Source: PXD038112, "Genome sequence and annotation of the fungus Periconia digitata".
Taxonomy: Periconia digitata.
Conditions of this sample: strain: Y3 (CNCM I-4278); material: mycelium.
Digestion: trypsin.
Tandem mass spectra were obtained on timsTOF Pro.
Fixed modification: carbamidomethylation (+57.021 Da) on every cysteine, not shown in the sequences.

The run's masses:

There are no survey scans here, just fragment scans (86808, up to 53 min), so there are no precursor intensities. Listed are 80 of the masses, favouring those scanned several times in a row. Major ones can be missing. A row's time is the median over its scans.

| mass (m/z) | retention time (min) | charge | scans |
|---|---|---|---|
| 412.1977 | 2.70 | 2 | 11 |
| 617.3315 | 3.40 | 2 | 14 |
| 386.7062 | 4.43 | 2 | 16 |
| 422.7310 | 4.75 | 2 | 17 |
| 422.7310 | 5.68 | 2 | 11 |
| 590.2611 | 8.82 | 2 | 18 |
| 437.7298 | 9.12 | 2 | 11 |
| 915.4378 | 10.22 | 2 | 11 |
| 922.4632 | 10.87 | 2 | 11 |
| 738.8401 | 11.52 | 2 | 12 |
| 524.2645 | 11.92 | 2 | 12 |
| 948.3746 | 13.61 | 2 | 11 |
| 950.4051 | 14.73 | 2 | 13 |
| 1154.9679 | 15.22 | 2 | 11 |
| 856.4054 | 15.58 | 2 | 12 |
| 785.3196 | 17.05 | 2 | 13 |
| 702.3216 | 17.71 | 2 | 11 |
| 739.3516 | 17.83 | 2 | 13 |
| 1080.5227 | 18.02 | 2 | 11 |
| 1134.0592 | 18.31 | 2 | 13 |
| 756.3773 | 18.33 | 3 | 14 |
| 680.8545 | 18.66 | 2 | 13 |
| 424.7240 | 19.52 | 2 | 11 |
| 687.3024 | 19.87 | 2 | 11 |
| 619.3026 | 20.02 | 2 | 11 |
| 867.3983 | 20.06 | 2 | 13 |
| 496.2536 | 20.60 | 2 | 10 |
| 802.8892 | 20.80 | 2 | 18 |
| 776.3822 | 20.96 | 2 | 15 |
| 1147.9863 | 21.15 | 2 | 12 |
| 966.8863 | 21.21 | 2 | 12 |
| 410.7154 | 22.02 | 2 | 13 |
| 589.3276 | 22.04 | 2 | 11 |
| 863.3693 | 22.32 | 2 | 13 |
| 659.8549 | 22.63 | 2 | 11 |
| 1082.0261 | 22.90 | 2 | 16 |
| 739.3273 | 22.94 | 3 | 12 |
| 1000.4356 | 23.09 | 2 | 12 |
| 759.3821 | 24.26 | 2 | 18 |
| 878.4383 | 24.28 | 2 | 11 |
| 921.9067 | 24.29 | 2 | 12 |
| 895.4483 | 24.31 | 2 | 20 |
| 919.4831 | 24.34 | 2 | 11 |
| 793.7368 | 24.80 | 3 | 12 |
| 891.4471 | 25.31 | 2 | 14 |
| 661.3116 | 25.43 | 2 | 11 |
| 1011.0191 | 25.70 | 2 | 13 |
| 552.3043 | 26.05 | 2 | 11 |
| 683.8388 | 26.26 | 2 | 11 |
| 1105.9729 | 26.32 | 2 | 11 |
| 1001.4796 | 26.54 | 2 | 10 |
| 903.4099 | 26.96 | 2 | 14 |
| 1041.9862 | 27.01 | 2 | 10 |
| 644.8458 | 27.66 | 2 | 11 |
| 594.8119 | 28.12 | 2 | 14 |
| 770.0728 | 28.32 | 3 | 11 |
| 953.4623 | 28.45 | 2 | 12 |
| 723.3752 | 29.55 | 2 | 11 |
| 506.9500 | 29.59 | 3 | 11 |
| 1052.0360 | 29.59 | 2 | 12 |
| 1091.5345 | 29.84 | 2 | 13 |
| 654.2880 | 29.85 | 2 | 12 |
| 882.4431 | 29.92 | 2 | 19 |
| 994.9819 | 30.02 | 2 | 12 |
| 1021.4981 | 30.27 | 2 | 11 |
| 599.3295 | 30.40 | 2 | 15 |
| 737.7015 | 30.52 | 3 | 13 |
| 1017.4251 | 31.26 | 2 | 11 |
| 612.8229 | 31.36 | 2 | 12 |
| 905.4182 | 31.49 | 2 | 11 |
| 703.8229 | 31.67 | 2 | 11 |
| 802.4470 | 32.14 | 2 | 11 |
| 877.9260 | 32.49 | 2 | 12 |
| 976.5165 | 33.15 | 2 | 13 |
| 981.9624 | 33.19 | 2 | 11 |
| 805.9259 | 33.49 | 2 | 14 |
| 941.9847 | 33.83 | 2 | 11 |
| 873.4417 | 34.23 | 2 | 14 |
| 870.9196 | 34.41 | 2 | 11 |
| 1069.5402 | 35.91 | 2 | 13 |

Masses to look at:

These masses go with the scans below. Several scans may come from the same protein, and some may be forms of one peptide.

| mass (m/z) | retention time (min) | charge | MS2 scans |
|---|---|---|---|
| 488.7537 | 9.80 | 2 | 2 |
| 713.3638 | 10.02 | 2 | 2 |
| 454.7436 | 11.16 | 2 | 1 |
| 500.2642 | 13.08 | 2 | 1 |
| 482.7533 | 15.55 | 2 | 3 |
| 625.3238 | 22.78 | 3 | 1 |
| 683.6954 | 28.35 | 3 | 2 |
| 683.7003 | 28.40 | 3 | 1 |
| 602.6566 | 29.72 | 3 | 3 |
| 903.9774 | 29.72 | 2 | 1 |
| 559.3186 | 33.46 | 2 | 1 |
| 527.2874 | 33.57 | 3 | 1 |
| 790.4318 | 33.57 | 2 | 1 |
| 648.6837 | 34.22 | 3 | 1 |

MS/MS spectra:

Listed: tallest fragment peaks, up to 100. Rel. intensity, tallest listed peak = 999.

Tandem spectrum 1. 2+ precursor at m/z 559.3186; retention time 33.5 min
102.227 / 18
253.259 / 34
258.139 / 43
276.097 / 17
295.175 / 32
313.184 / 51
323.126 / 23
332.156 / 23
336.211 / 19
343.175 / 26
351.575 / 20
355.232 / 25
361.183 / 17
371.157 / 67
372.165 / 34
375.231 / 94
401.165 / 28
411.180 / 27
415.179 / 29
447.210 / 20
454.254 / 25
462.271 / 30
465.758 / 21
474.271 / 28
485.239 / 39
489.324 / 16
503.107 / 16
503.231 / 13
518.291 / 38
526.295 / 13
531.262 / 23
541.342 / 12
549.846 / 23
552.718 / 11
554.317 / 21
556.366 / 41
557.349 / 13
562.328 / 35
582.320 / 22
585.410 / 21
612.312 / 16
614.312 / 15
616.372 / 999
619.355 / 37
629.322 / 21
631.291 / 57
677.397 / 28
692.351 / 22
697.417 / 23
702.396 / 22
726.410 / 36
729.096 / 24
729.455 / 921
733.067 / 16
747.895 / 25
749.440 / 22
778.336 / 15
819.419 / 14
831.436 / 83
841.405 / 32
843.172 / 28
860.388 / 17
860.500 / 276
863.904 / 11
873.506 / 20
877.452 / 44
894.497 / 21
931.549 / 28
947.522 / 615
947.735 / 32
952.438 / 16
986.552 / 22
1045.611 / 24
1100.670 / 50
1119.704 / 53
Ions assigned:
  258.139 b3
  355.232 internal LGAL
  375.231 y3
  465.758 y9-NH3 2+
  474.271 y9 2+
  541.342 y5-H2O
  612.312 b7-H2O
  616.372 y6
  729.455 y7
  860.500 y8
  947.522 y9
Peptide candidates:
  GISMLGALVTR 0.99

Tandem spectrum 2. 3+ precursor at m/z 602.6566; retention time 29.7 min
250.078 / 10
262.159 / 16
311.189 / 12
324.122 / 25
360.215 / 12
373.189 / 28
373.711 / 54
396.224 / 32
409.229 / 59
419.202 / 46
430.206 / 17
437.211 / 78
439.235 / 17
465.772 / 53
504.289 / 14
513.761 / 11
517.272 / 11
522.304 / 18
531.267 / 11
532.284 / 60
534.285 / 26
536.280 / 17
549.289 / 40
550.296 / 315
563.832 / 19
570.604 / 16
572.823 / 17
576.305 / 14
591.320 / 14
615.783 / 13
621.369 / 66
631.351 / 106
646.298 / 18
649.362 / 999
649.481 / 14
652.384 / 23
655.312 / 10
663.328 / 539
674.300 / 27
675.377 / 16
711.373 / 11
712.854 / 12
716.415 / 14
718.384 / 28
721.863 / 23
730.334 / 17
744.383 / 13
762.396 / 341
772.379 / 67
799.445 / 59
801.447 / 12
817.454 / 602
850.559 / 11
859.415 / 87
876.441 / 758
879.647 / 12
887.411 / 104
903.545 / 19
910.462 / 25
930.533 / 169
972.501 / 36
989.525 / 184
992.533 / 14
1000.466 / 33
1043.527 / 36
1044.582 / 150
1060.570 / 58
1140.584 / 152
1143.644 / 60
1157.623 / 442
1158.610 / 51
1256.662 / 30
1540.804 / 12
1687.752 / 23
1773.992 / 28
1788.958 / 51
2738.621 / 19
Ions assigned:
  373.189 y7-NH3 2+
  373.711 b7 2+
  396.224 internal PAIN
  409.229 b8 2+
  419.202 b4-H2O
  430.206 y8-NH3 2+
  437.211 b4
  465.772 b9 2+
  522.304 a5
  531.267 y5-H2O
  532.284 b5-H2O
  549.289 y5
  550.296 b5
  621.369 a6
  631.351 b6-H2O
  646.298 y6-NH3
  649.362 b6
  663.328 y6
  721.863 b14-NH3 2+
  744.383 y7-H2O
  762.396 y7
  799.445 b8-H2O
  817.454 b8
  859.415 y8-NH3
  876.441 y8
  930.533 b9
  972.501 y9-NH3
  989.525 y9
  1043.527 y10-NH3
  1044.582 b10
  1060.570 y10
  1140.584 y11-NH3
  1143.644 b11
  1157.623 y11
  1256.662 y12
  1540.804 b15-H2O
Peptide candidates:
  EHGLLVPAINVNDSVTK 0.99

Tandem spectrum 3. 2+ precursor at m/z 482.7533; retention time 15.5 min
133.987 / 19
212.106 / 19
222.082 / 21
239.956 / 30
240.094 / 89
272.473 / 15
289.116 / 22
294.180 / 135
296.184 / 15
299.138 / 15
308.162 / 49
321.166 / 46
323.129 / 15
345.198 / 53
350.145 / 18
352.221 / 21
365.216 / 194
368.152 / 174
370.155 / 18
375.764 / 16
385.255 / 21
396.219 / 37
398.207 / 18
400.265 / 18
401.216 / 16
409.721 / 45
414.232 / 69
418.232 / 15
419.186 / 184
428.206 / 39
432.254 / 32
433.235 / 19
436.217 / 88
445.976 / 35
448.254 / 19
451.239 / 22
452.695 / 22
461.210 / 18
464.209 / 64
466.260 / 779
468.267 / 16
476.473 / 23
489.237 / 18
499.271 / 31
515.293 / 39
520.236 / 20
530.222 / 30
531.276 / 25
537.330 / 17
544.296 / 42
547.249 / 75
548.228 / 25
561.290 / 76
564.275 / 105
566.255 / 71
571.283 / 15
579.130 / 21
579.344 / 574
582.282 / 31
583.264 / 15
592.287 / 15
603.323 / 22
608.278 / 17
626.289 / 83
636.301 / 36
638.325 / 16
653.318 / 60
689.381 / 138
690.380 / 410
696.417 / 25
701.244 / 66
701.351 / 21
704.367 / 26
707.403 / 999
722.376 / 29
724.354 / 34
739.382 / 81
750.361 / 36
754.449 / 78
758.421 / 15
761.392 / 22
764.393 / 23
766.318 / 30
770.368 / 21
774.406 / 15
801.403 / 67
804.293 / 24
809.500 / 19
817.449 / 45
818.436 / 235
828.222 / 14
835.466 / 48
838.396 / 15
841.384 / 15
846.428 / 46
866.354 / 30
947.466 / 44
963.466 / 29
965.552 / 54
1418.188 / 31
Ions assigned:
  240.094 b2-H2O
  294.180 y2
  345.198 y6-H2O 2+
  365.216 y3
  368.152 b3-H2O
  409.721 y7-NH3 2+
  414.232 internal QLTA
  418.232 y7 2+
  448.254 y4-H2O
  466.260 y4
  579.344 y5
  582.282 b5-H2O
  583.264 b5-NH3
  653.318 b6-H2O
  689.381 y6-H2O
  690.380 y6-NH3
  707.403 y6
  817.449 y7-H2O
  818.436 y7-NH3
  835.466 y7
Peptide candidates:
  EQQLTAFK 0.99

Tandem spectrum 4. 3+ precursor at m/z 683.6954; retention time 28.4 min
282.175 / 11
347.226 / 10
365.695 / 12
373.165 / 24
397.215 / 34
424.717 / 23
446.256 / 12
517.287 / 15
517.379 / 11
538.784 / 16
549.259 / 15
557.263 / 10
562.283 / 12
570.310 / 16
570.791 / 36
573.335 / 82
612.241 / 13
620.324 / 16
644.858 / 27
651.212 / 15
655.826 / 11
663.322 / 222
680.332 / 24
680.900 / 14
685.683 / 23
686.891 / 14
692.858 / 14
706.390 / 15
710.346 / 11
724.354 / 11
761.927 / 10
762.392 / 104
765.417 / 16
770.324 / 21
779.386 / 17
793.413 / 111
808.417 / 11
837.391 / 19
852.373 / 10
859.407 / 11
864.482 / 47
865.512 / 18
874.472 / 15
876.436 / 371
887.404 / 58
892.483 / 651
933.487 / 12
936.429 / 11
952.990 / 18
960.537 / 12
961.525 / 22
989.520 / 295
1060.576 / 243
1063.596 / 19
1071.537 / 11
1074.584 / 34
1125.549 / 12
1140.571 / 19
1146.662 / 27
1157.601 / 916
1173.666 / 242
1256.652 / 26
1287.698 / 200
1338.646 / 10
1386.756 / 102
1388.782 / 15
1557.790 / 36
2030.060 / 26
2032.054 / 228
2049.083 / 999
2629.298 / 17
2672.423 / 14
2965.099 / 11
Relative to scan 2, the neutral mass is about 243.12 Da heavier. Recurring here: scan 2's y6, y7, y8, y9 and y11. Shifted by that mass: that scan's b4 to 680.332 (b6 here), b5 to 793.413 (b7 here), b6 to 892.483 (b8 here), b8 to 1060.576 (b10 here), b9 to 1173.666 (b11 here).
Ions assigned:
  347.226 y3
  373.165 b3
  397.215 b7 2+
  570.310 y11-H2O 2+
  570.791 y11-NH3 2+
  620.324 y12-NH3 2+
  663.322 y6
  680.332 b6
  761.927 y15-NH3 2+
  762.392 y7
  765.417 a7
  793.413 b7
  808.417 b15 2+
  859.407 y8-NH3
  864.482 a8
  874.472 b8-H2O
  876.436 y8
  892.483 b8
  989.520 y9
  1060.576 b10
  1140.571 y11-NH3
  1157.601 y11
  1173.666 b11
  1287.698 b12
  1386.756 b13
  2049.083 parent
Peptide candidates:
  DKEHGLLVPAINVNDSVTK 0.99

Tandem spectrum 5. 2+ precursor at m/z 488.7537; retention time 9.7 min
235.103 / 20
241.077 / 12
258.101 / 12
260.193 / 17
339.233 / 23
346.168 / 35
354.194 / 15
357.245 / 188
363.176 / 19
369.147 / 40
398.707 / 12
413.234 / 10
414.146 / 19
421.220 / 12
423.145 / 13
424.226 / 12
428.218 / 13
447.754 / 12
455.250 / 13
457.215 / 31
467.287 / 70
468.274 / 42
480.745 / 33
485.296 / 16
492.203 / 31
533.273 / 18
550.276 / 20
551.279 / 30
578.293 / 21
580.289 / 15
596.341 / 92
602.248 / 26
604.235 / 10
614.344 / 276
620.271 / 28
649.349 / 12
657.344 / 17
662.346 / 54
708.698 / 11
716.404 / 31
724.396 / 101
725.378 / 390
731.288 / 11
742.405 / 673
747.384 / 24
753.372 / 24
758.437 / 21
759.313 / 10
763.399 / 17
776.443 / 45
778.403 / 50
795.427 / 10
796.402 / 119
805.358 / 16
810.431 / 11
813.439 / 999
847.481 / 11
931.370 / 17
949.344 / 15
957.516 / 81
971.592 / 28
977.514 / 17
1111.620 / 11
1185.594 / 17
Ions assigned:
  235.103 b2
  260.193 y2
  339.233 y3-H2O
  357.245 y3
  398.707 y7-NH3 2+
  468.274 y4-NH3
  485.296 y4
  492.203 b4
  596.341 y5-H2O
  602.248 b5-H2O
  614.344 y5
  724.396 y6-H2O
  725.378 y6-NH3
  742.405 y6
  795.427 y7-H2O
  796.402 y7-NH3
  813.439 y7
Peptide candidates:
  YAQEQPLK 0.99

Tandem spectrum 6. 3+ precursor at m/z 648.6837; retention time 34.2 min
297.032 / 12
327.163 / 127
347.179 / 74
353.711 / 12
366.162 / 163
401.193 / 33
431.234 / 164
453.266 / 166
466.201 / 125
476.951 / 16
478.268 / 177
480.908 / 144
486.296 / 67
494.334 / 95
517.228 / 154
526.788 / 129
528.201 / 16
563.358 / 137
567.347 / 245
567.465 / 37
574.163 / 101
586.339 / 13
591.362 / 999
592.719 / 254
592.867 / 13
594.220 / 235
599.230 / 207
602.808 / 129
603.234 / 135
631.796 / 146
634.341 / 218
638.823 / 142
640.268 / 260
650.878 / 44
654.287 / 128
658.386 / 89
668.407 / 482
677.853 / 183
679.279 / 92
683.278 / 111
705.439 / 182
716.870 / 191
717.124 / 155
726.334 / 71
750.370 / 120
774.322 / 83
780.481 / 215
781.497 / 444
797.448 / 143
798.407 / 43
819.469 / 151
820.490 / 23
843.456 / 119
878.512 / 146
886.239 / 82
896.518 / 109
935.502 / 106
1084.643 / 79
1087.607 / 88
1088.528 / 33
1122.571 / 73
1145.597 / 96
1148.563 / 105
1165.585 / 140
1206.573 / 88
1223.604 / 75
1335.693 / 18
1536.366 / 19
Ions assigned:
  347.179 b3-H2O
  478.268 b4
  591.362 b5
  638.823 b12 2+
  668.407 y6
  781.497 y7
  819.469 b7
  878.512 y8-H2O
  896.518 y8
  1223.604 y12-NH3
  1335.693 y13-H2O
Peptide candidates:
  HLNLILDDGGDLTALVHK 0.90

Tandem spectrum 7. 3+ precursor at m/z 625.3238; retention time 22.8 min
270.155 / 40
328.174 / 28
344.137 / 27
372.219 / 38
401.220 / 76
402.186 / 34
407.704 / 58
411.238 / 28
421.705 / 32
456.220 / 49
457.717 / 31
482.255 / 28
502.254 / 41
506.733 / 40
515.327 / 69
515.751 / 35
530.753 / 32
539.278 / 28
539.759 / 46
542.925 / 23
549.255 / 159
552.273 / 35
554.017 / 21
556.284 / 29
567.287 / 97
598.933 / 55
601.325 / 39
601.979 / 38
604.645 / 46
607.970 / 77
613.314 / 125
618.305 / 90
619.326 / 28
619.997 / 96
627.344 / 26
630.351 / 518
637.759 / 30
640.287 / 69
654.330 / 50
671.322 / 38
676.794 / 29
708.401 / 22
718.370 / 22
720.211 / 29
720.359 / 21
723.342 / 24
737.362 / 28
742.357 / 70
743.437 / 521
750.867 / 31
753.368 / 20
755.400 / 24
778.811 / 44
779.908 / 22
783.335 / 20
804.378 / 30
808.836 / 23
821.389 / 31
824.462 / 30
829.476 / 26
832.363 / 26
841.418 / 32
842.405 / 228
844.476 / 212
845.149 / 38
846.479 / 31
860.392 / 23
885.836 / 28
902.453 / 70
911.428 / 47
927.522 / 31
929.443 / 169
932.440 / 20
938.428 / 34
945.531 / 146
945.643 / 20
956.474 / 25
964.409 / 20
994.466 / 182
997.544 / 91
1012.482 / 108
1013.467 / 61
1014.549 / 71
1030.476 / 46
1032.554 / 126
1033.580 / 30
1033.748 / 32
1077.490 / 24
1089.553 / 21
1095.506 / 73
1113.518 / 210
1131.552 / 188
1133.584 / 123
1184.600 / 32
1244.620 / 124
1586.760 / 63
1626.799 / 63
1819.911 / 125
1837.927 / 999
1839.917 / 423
Ions assigned:
  372.219 y6 2+
  421.705 b8 2+
  456.220 b9-H2O 2+
  506.733 b10-H2O 2+
  515.327 y4
  515.751 b10 2+
  567.287 b5
  619.326 parent-H2O 3+
  630.351 y5
  654.330 b6
  671.322 b13-H2O 2+
  718.370 y13 2+
  723.342 b7-H2O
  737.362 b14 2+
  743.437 y6
  841.418 b16-H2O 2+
  842.405 b8
  844.476 y7
  911.428 b9-H2O
  927.522 y8-H2O
  929.443 b9
  945.531 y8
  1012.482 b10-H2O
  1013.467 b10-NH3
  1014.549 y9-H2O
  1030.476 b10
  1032.554 y9
  1113.518 b11-H2O
  1131.552 b11
  1244.620 b12
  1586.760 b15
Peptide candidates:
  GRPQQSSTSTTIDNLLR 0.99

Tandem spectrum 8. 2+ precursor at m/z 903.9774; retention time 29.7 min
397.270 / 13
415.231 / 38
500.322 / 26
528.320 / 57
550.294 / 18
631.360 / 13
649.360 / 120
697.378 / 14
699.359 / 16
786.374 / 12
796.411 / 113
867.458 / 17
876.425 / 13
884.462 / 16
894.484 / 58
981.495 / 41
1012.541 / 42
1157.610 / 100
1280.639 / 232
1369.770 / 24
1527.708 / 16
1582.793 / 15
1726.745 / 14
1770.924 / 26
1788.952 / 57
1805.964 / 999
Ions assigned:
  550.294 b5
  631.360 b6-H2O
  649.360 b6
  876.425 y8
  894.484 parent-H2O 2+
  1157.610 y11
  1369.770 y13
  1805.964 parent
Peptide candidates:
  EHGLLVPAINVNDSVTK at M+1 0.80
  something unlisted 0.20

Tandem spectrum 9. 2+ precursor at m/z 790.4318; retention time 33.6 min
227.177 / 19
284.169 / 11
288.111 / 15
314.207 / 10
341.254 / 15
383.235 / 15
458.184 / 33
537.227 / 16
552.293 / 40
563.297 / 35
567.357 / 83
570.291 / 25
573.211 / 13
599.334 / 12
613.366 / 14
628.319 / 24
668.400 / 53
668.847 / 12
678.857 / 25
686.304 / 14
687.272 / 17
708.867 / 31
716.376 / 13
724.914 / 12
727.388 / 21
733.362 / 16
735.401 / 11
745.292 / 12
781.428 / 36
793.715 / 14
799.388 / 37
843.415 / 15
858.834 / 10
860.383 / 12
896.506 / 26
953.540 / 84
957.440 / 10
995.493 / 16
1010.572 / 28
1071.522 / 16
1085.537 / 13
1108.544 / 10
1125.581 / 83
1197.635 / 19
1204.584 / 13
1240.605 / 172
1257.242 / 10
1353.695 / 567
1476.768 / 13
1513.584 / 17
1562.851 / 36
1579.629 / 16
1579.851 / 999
Relative to scan 6, this peptide measures about 364.18 Da lighter. Shared peaks include scan 6's y6 and y8. Moved by the same mass: scan 6's b5 to 227.177 (b2 here).
Ions assigned:
  227.177 b2
  284.169 y2
  383.235 y3
  552.293 b5-H2O
  563.297 y11 2+
  567.357 y5
  668.400 y6
  668.847 y13-NH3 2+
  781.428 parent-H2O 2+
  799.388 b8
  896.506 y8
  953.540 y9
  995.493 b10-H2O
  1010.572 y10
  1108.544 y11-NH3
  1125.581 y11
  1197.635 b12
  1240.605 y12
  1353.695 y13
  1579.851 parent
Peptide candidates:
  LILDDGGDLTALVHK 0.99

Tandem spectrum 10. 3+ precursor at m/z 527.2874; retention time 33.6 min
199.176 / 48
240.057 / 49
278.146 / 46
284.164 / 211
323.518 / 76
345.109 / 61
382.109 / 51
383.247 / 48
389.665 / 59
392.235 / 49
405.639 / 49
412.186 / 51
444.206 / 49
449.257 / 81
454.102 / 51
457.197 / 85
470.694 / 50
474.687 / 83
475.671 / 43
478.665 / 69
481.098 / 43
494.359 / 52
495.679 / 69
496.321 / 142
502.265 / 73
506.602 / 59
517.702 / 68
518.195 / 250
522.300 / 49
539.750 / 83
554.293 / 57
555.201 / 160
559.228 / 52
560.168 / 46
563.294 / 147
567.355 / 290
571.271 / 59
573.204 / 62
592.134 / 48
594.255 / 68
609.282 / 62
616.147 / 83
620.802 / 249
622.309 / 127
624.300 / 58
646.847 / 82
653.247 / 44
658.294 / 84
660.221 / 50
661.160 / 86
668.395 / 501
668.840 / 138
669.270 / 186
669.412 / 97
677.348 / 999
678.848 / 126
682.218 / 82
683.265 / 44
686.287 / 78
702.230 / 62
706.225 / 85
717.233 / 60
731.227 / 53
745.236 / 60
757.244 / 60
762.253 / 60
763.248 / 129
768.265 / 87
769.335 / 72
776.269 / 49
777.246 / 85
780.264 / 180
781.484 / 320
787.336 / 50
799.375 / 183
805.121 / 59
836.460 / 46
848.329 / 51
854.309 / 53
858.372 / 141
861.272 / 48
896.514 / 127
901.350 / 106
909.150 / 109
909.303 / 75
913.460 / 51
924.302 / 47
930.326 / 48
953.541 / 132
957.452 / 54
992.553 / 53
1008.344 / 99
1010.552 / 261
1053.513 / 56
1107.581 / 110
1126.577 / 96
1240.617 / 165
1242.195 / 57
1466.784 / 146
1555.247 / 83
The same neutral mass as scan 9, at another charge and at about the same time. Recurring here: that scan's y2, y5, y6, y8, y9, y10, y11 2+ and y12.
Ions assigned:
  199.176 a2
  284.164 y2
  496.321 y4
  554.293 y11-H2O 2+
  563.294 y11 2+
  567.355 y5
  620.802 y12 2+
  668.395 y6
  668.840 y13-NH3 2+
  677.348 y13 2+
  781.484 y7
  799.375 b8
  896.514 y8
  953.541 y9
  992.553 y10-H2O
  1010.552 y10
  1107.581 y11-H2O
  1240.617 y12
  1466.784 y14
Peptide candidates:
  LILDDGGDLTALVHK 0.99

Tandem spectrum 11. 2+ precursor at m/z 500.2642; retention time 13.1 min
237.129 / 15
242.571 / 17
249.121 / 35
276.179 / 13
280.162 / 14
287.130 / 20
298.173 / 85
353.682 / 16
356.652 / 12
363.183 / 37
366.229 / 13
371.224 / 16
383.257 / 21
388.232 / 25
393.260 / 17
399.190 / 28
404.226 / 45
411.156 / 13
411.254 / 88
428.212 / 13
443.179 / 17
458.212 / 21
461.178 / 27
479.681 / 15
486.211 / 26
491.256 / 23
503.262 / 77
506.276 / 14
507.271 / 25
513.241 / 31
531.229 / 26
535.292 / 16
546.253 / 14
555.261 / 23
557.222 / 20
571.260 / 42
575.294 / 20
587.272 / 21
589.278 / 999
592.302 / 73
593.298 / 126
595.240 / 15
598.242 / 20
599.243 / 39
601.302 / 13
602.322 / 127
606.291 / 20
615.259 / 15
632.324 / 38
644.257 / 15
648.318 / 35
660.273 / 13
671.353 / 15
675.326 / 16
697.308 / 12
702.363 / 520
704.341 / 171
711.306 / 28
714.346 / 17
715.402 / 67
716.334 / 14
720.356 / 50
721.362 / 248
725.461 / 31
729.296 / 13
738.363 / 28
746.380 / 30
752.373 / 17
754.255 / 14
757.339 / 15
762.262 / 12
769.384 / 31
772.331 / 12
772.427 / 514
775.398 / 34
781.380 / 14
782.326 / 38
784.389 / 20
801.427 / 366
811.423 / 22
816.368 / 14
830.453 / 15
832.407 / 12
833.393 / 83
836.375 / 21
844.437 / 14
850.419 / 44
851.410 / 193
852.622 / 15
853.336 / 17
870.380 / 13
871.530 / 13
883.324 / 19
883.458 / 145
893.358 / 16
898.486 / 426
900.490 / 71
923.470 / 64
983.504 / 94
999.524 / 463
Ions assigned:
  280.162 b3-H2O
  298.173 b3
  363.183 y3
  411.254 b4
  491.256 parent-H2O 2+
  571.260 y5-H2O
  589.278 y5
  702.363 y6
  784.389 y7-NH3
  801.427 y7
  898.486 y8
  999.524 parent
Peptide candidates:
  TPVIPESEK 0.99

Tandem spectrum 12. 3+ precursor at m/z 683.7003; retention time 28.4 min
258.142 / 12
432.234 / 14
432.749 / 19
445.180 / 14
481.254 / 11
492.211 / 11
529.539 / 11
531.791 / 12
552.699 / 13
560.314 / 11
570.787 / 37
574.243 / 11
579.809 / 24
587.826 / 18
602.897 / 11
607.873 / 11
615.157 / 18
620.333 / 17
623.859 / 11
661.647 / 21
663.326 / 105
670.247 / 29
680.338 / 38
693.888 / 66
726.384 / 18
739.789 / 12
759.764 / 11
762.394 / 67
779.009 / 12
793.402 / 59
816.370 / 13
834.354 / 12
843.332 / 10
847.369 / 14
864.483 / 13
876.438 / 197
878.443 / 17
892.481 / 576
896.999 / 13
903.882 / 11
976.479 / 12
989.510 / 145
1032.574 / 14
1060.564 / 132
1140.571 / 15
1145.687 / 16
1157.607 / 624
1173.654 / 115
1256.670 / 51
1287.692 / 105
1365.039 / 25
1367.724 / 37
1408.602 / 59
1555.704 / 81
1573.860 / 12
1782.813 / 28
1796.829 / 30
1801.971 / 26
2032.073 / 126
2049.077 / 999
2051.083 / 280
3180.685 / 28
Same precursor as scan 4 and at about the same time. The peaks in common include that scan's b10, b11, b12, y6, y7, y8, y9 and y11.
Ions assigned:
  258.142 internal KE
  492.211 b4-H2O
  570.787 y11-NH3 2+
  620.333 y12-NH3 2+
  663.326 y6
  680.338 b6
  693.888 b13 2+
  762.394 y7
  793.402 b7
  864.483 a8
  876.438 y8
  892.481 b8
  989.510 y9
  1032.574 a10
  1060.564 b10
  1140.571 y11-NH3
  1157.607 y11
  1173.654 b11
  1256.670 y12
  1287.692 b12
  2049.077 parent
Peptide candidates:
  DKEHGLLVPAINVNDSVTK 0.90

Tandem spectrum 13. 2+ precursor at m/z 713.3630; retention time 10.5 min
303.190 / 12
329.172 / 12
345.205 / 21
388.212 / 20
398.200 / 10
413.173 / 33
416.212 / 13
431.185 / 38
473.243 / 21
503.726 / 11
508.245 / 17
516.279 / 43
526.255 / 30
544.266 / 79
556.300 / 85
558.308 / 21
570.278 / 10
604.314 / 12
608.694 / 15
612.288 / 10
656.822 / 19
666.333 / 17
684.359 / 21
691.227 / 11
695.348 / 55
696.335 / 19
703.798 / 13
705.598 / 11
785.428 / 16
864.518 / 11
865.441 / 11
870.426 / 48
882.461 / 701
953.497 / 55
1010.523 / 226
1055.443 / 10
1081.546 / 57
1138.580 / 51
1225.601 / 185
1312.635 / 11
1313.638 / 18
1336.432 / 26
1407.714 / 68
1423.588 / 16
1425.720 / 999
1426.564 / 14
Ions assigned:
  345.205 y3
  398.200 b5-H2O
  416.212 b5
  473.243 b6
  526.255 b7-H2O
  544.266 b7
  556.300 y5
  604.314 y13-H2O 2+
  656.822 y14 2+
  684.359 y6
  785.428 y7
  865.441 y8-NH3
  870.426 b10
  882.461 y8
  953.497 y9
  1010.523 y10
  1081.546 b12
  1138.580 y12
  1225.601 y13
  1312.635 y14
  1313.638 y14 isotope
  1425.720 parent
Peptide candidates:
  ISSGAGAPTQPNPTK 0.99

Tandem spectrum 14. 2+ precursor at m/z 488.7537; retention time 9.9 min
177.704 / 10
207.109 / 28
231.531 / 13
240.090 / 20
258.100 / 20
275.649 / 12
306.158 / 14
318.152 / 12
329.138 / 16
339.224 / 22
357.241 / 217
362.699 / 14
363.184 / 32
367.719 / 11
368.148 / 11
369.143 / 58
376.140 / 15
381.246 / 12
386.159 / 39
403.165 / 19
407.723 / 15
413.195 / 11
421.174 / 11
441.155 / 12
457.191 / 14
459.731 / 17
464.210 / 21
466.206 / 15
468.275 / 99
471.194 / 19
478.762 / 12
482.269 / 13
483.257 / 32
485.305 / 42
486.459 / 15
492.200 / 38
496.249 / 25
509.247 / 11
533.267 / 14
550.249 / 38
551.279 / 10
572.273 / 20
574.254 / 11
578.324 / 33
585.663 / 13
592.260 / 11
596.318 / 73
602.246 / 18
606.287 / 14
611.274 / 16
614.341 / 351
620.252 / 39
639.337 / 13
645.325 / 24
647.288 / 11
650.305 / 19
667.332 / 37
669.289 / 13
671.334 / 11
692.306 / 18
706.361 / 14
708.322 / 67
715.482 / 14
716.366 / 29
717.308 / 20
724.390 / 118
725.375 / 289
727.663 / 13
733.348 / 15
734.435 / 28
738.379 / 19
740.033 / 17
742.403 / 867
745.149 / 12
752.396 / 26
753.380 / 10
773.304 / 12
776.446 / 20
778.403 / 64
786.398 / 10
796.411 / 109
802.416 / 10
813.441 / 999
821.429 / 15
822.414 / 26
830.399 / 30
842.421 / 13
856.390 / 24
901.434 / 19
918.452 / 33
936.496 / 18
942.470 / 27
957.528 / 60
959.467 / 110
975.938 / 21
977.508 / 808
The same precursor as scan 5 and at about the same time. Recurring here: that scan's b4, y3, y4, y5, y6 and y7.
Ions assigned:
  207.109 a2
  357.241 y3
  362.699 y6-H2O 2+
  464.210 a4
  468.275 y4-NH3
  485.305 y4
  492.200 b4
  602.246 b5-H2O
  614.341 y5
  717.308 b6
  724.390 y6-H2O
  725.375 y6-NH3
  742.403 y6
  796.411 y7-NH3
  813.441 y7
  830.399 b7
Peptide candidates:
  YAQEQPLK 0.99
Probable second peptide in the scan: RLPDYASR/2 at m/z 489.26, with b4 482.269, y4 496.249, y5 611.274, y6 708.322, b6 716.366

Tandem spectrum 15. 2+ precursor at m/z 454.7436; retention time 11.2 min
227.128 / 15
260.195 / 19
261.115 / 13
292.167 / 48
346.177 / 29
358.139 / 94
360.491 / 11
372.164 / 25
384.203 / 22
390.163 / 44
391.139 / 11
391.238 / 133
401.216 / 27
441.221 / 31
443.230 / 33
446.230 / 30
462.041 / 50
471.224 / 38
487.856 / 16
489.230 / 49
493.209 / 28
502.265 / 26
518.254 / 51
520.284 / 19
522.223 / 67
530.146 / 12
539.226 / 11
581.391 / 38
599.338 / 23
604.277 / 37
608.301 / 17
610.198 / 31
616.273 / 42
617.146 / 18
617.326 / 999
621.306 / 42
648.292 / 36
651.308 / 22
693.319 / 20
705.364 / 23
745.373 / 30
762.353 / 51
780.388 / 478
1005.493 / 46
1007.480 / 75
Ions assigned:
  260.195 y2
  292.167 b2
  358.139 internal PEM
  390.163 internal YPE
  391.238 y3
  446.230 parent-NH3 2+
  471.224 internal PEML
  502.265 y4-H2O
  518.254 b4
  520.284 y4
  617.326 y5
  745.373 b6-NH3
  780.388 y6
Peptide candidates:
  KYPEMLK 0.98

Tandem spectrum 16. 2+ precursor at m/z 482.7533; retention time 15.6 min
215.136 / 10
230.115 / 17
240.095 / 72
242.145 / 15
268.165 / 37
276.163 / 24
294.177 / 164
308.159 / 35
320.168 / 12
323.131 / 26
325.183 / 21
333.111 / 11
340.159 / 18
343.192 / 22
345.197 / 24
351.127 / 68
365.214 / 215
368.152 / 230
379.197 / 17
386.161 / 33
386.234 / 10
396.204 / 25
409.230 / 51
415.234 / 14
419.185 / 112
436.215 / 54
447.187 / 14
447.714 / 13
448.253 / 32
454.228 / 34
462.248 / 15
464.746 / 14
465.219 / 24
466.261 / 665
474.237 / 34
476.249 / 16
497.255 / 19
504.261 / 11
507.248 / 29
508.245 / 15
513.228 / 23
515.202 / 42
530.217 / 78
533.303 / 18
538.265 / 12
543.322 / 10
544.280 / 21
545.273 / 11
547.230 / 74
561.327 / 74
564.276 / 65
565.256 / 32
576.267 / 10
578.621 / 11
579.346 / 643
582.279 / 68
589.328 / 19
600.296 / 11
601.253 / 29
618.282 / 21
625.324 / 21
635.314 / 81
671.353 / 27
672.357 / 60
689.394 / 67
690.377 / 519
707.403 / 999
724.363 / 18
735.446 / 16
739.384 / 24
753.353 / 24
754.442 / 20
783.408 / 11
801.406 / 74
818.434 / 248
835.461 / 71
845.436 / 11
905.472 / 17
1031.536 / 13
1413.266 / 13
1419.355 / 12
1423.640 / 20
Same precursor as scan 3 and at about the same time. The peaks in common include scan 3's y2, y3, y4, y5, y6 and y7.
Ions assigned:
  215.136 internal LT
  230.115 a2
  240.095 b2-H2O
  294.177 y2
  325.183 internal QLT-H2O
  343.192 internal QLT
  345.197 y6-H2O 2+
  365.214 y3
  368.152 b3-H2O
  386.161 b3
  409.230 y7-H2O 2+
  448.253 y4-H2O
  466.261 y4
  474.237 parent-NH3 2+
  561.327 y5-H2O
  579.346 y5
  582.279 b5-H2O
  600.296 b5
  689.394 y6-H2O
  690.377 y6-NH3
  707.403 y6
  818.434 y7-NH3
  835.461 y7
Peptide candidates:
  EQQLTAFK 0.99

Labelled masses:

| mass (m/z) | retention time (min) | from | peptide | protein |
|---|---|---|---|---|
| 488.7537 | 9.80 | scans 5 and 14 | YAQEQPLK | Adenosylhomocysteinase (A0A9W4XDB4) |
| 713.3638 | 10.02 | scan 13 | ISSGAGAPTQPNPTK | Ribosomal protein S21 (A0A9W4UJC3) |
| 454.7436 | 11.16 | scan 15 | KYPEMLK | Adenosylhomocysteinase (A0A9W4XDB4) |
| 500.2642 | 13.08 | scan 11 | TPVIPESEK | Ribosomal protein S21 (A0A9W4UJC3) |
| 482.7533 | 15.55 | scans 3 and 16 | EQQLTAFK | Adenosylhomocysteinase (A0A9W4XDB4) |
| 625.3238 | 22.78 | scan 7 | GRPQQSSTSTTIDNLLR | Ribosomal protein S21 (A0A9W4UJC3) |
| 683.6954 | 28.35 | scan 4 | DKEHGLLVPAINVNDSVTK | Adenosylhomocysteinase (A0A9W4XDB4) |
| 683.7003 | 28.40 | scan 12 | DKEHGLLVPAINVNDSVTK | Adenosylhomocysteinase (A0A9W4XDB4) |
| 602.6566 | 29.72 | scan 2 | EHGLLVPAINVNDSVTK | Adenosylhomocysteinase (A0A9W4XDB4) |
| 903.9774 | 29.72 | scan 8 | EHGLLVPAINVNDSVTK at M+1 (uncertain) | Adenosylhomocysteinase (A0A9W4XDB4), if the peptide is right |
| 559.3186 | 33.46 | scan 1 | GISMLGALVTR | Ribosomal protein S21 (A0A9W4UJC3) |
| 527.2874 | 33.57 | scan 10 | LILDDGGDLTALVHK | Adenosylhomocysteinase (A0A9W4XDB4) |
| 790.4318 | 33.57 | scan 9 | LILDDGGDLTALVHK | Adenosylhomocysteinase (A0A9W4XDB4) |
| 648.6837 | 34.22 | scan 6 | HLNLILDDGGDLTALVHK | Adenosylhomocysteinase (A0A9W4XDB4) |

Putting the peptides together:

- Scans 1, 7, 11 and 13: 4 peptides of Ribosomal protein S21 (PDIGIT_LOCUS10802, A0A9W4UJC3). These scans cover residues 48-62, 100-116, 200-208 and 234-244 of its 295 residues.
- Scans 2, 3, 4, 5, 6, 9, 10, 12, 14, 15 and 16: 7 peptides of Adenosylhomocysteinase (PDIGIT_LOCUS579, A0A9W4XDB4). These scans cover residues 92-99, 168-175, 179-203 and 225-243 of its 503 residues. Scan 8 may belong here too.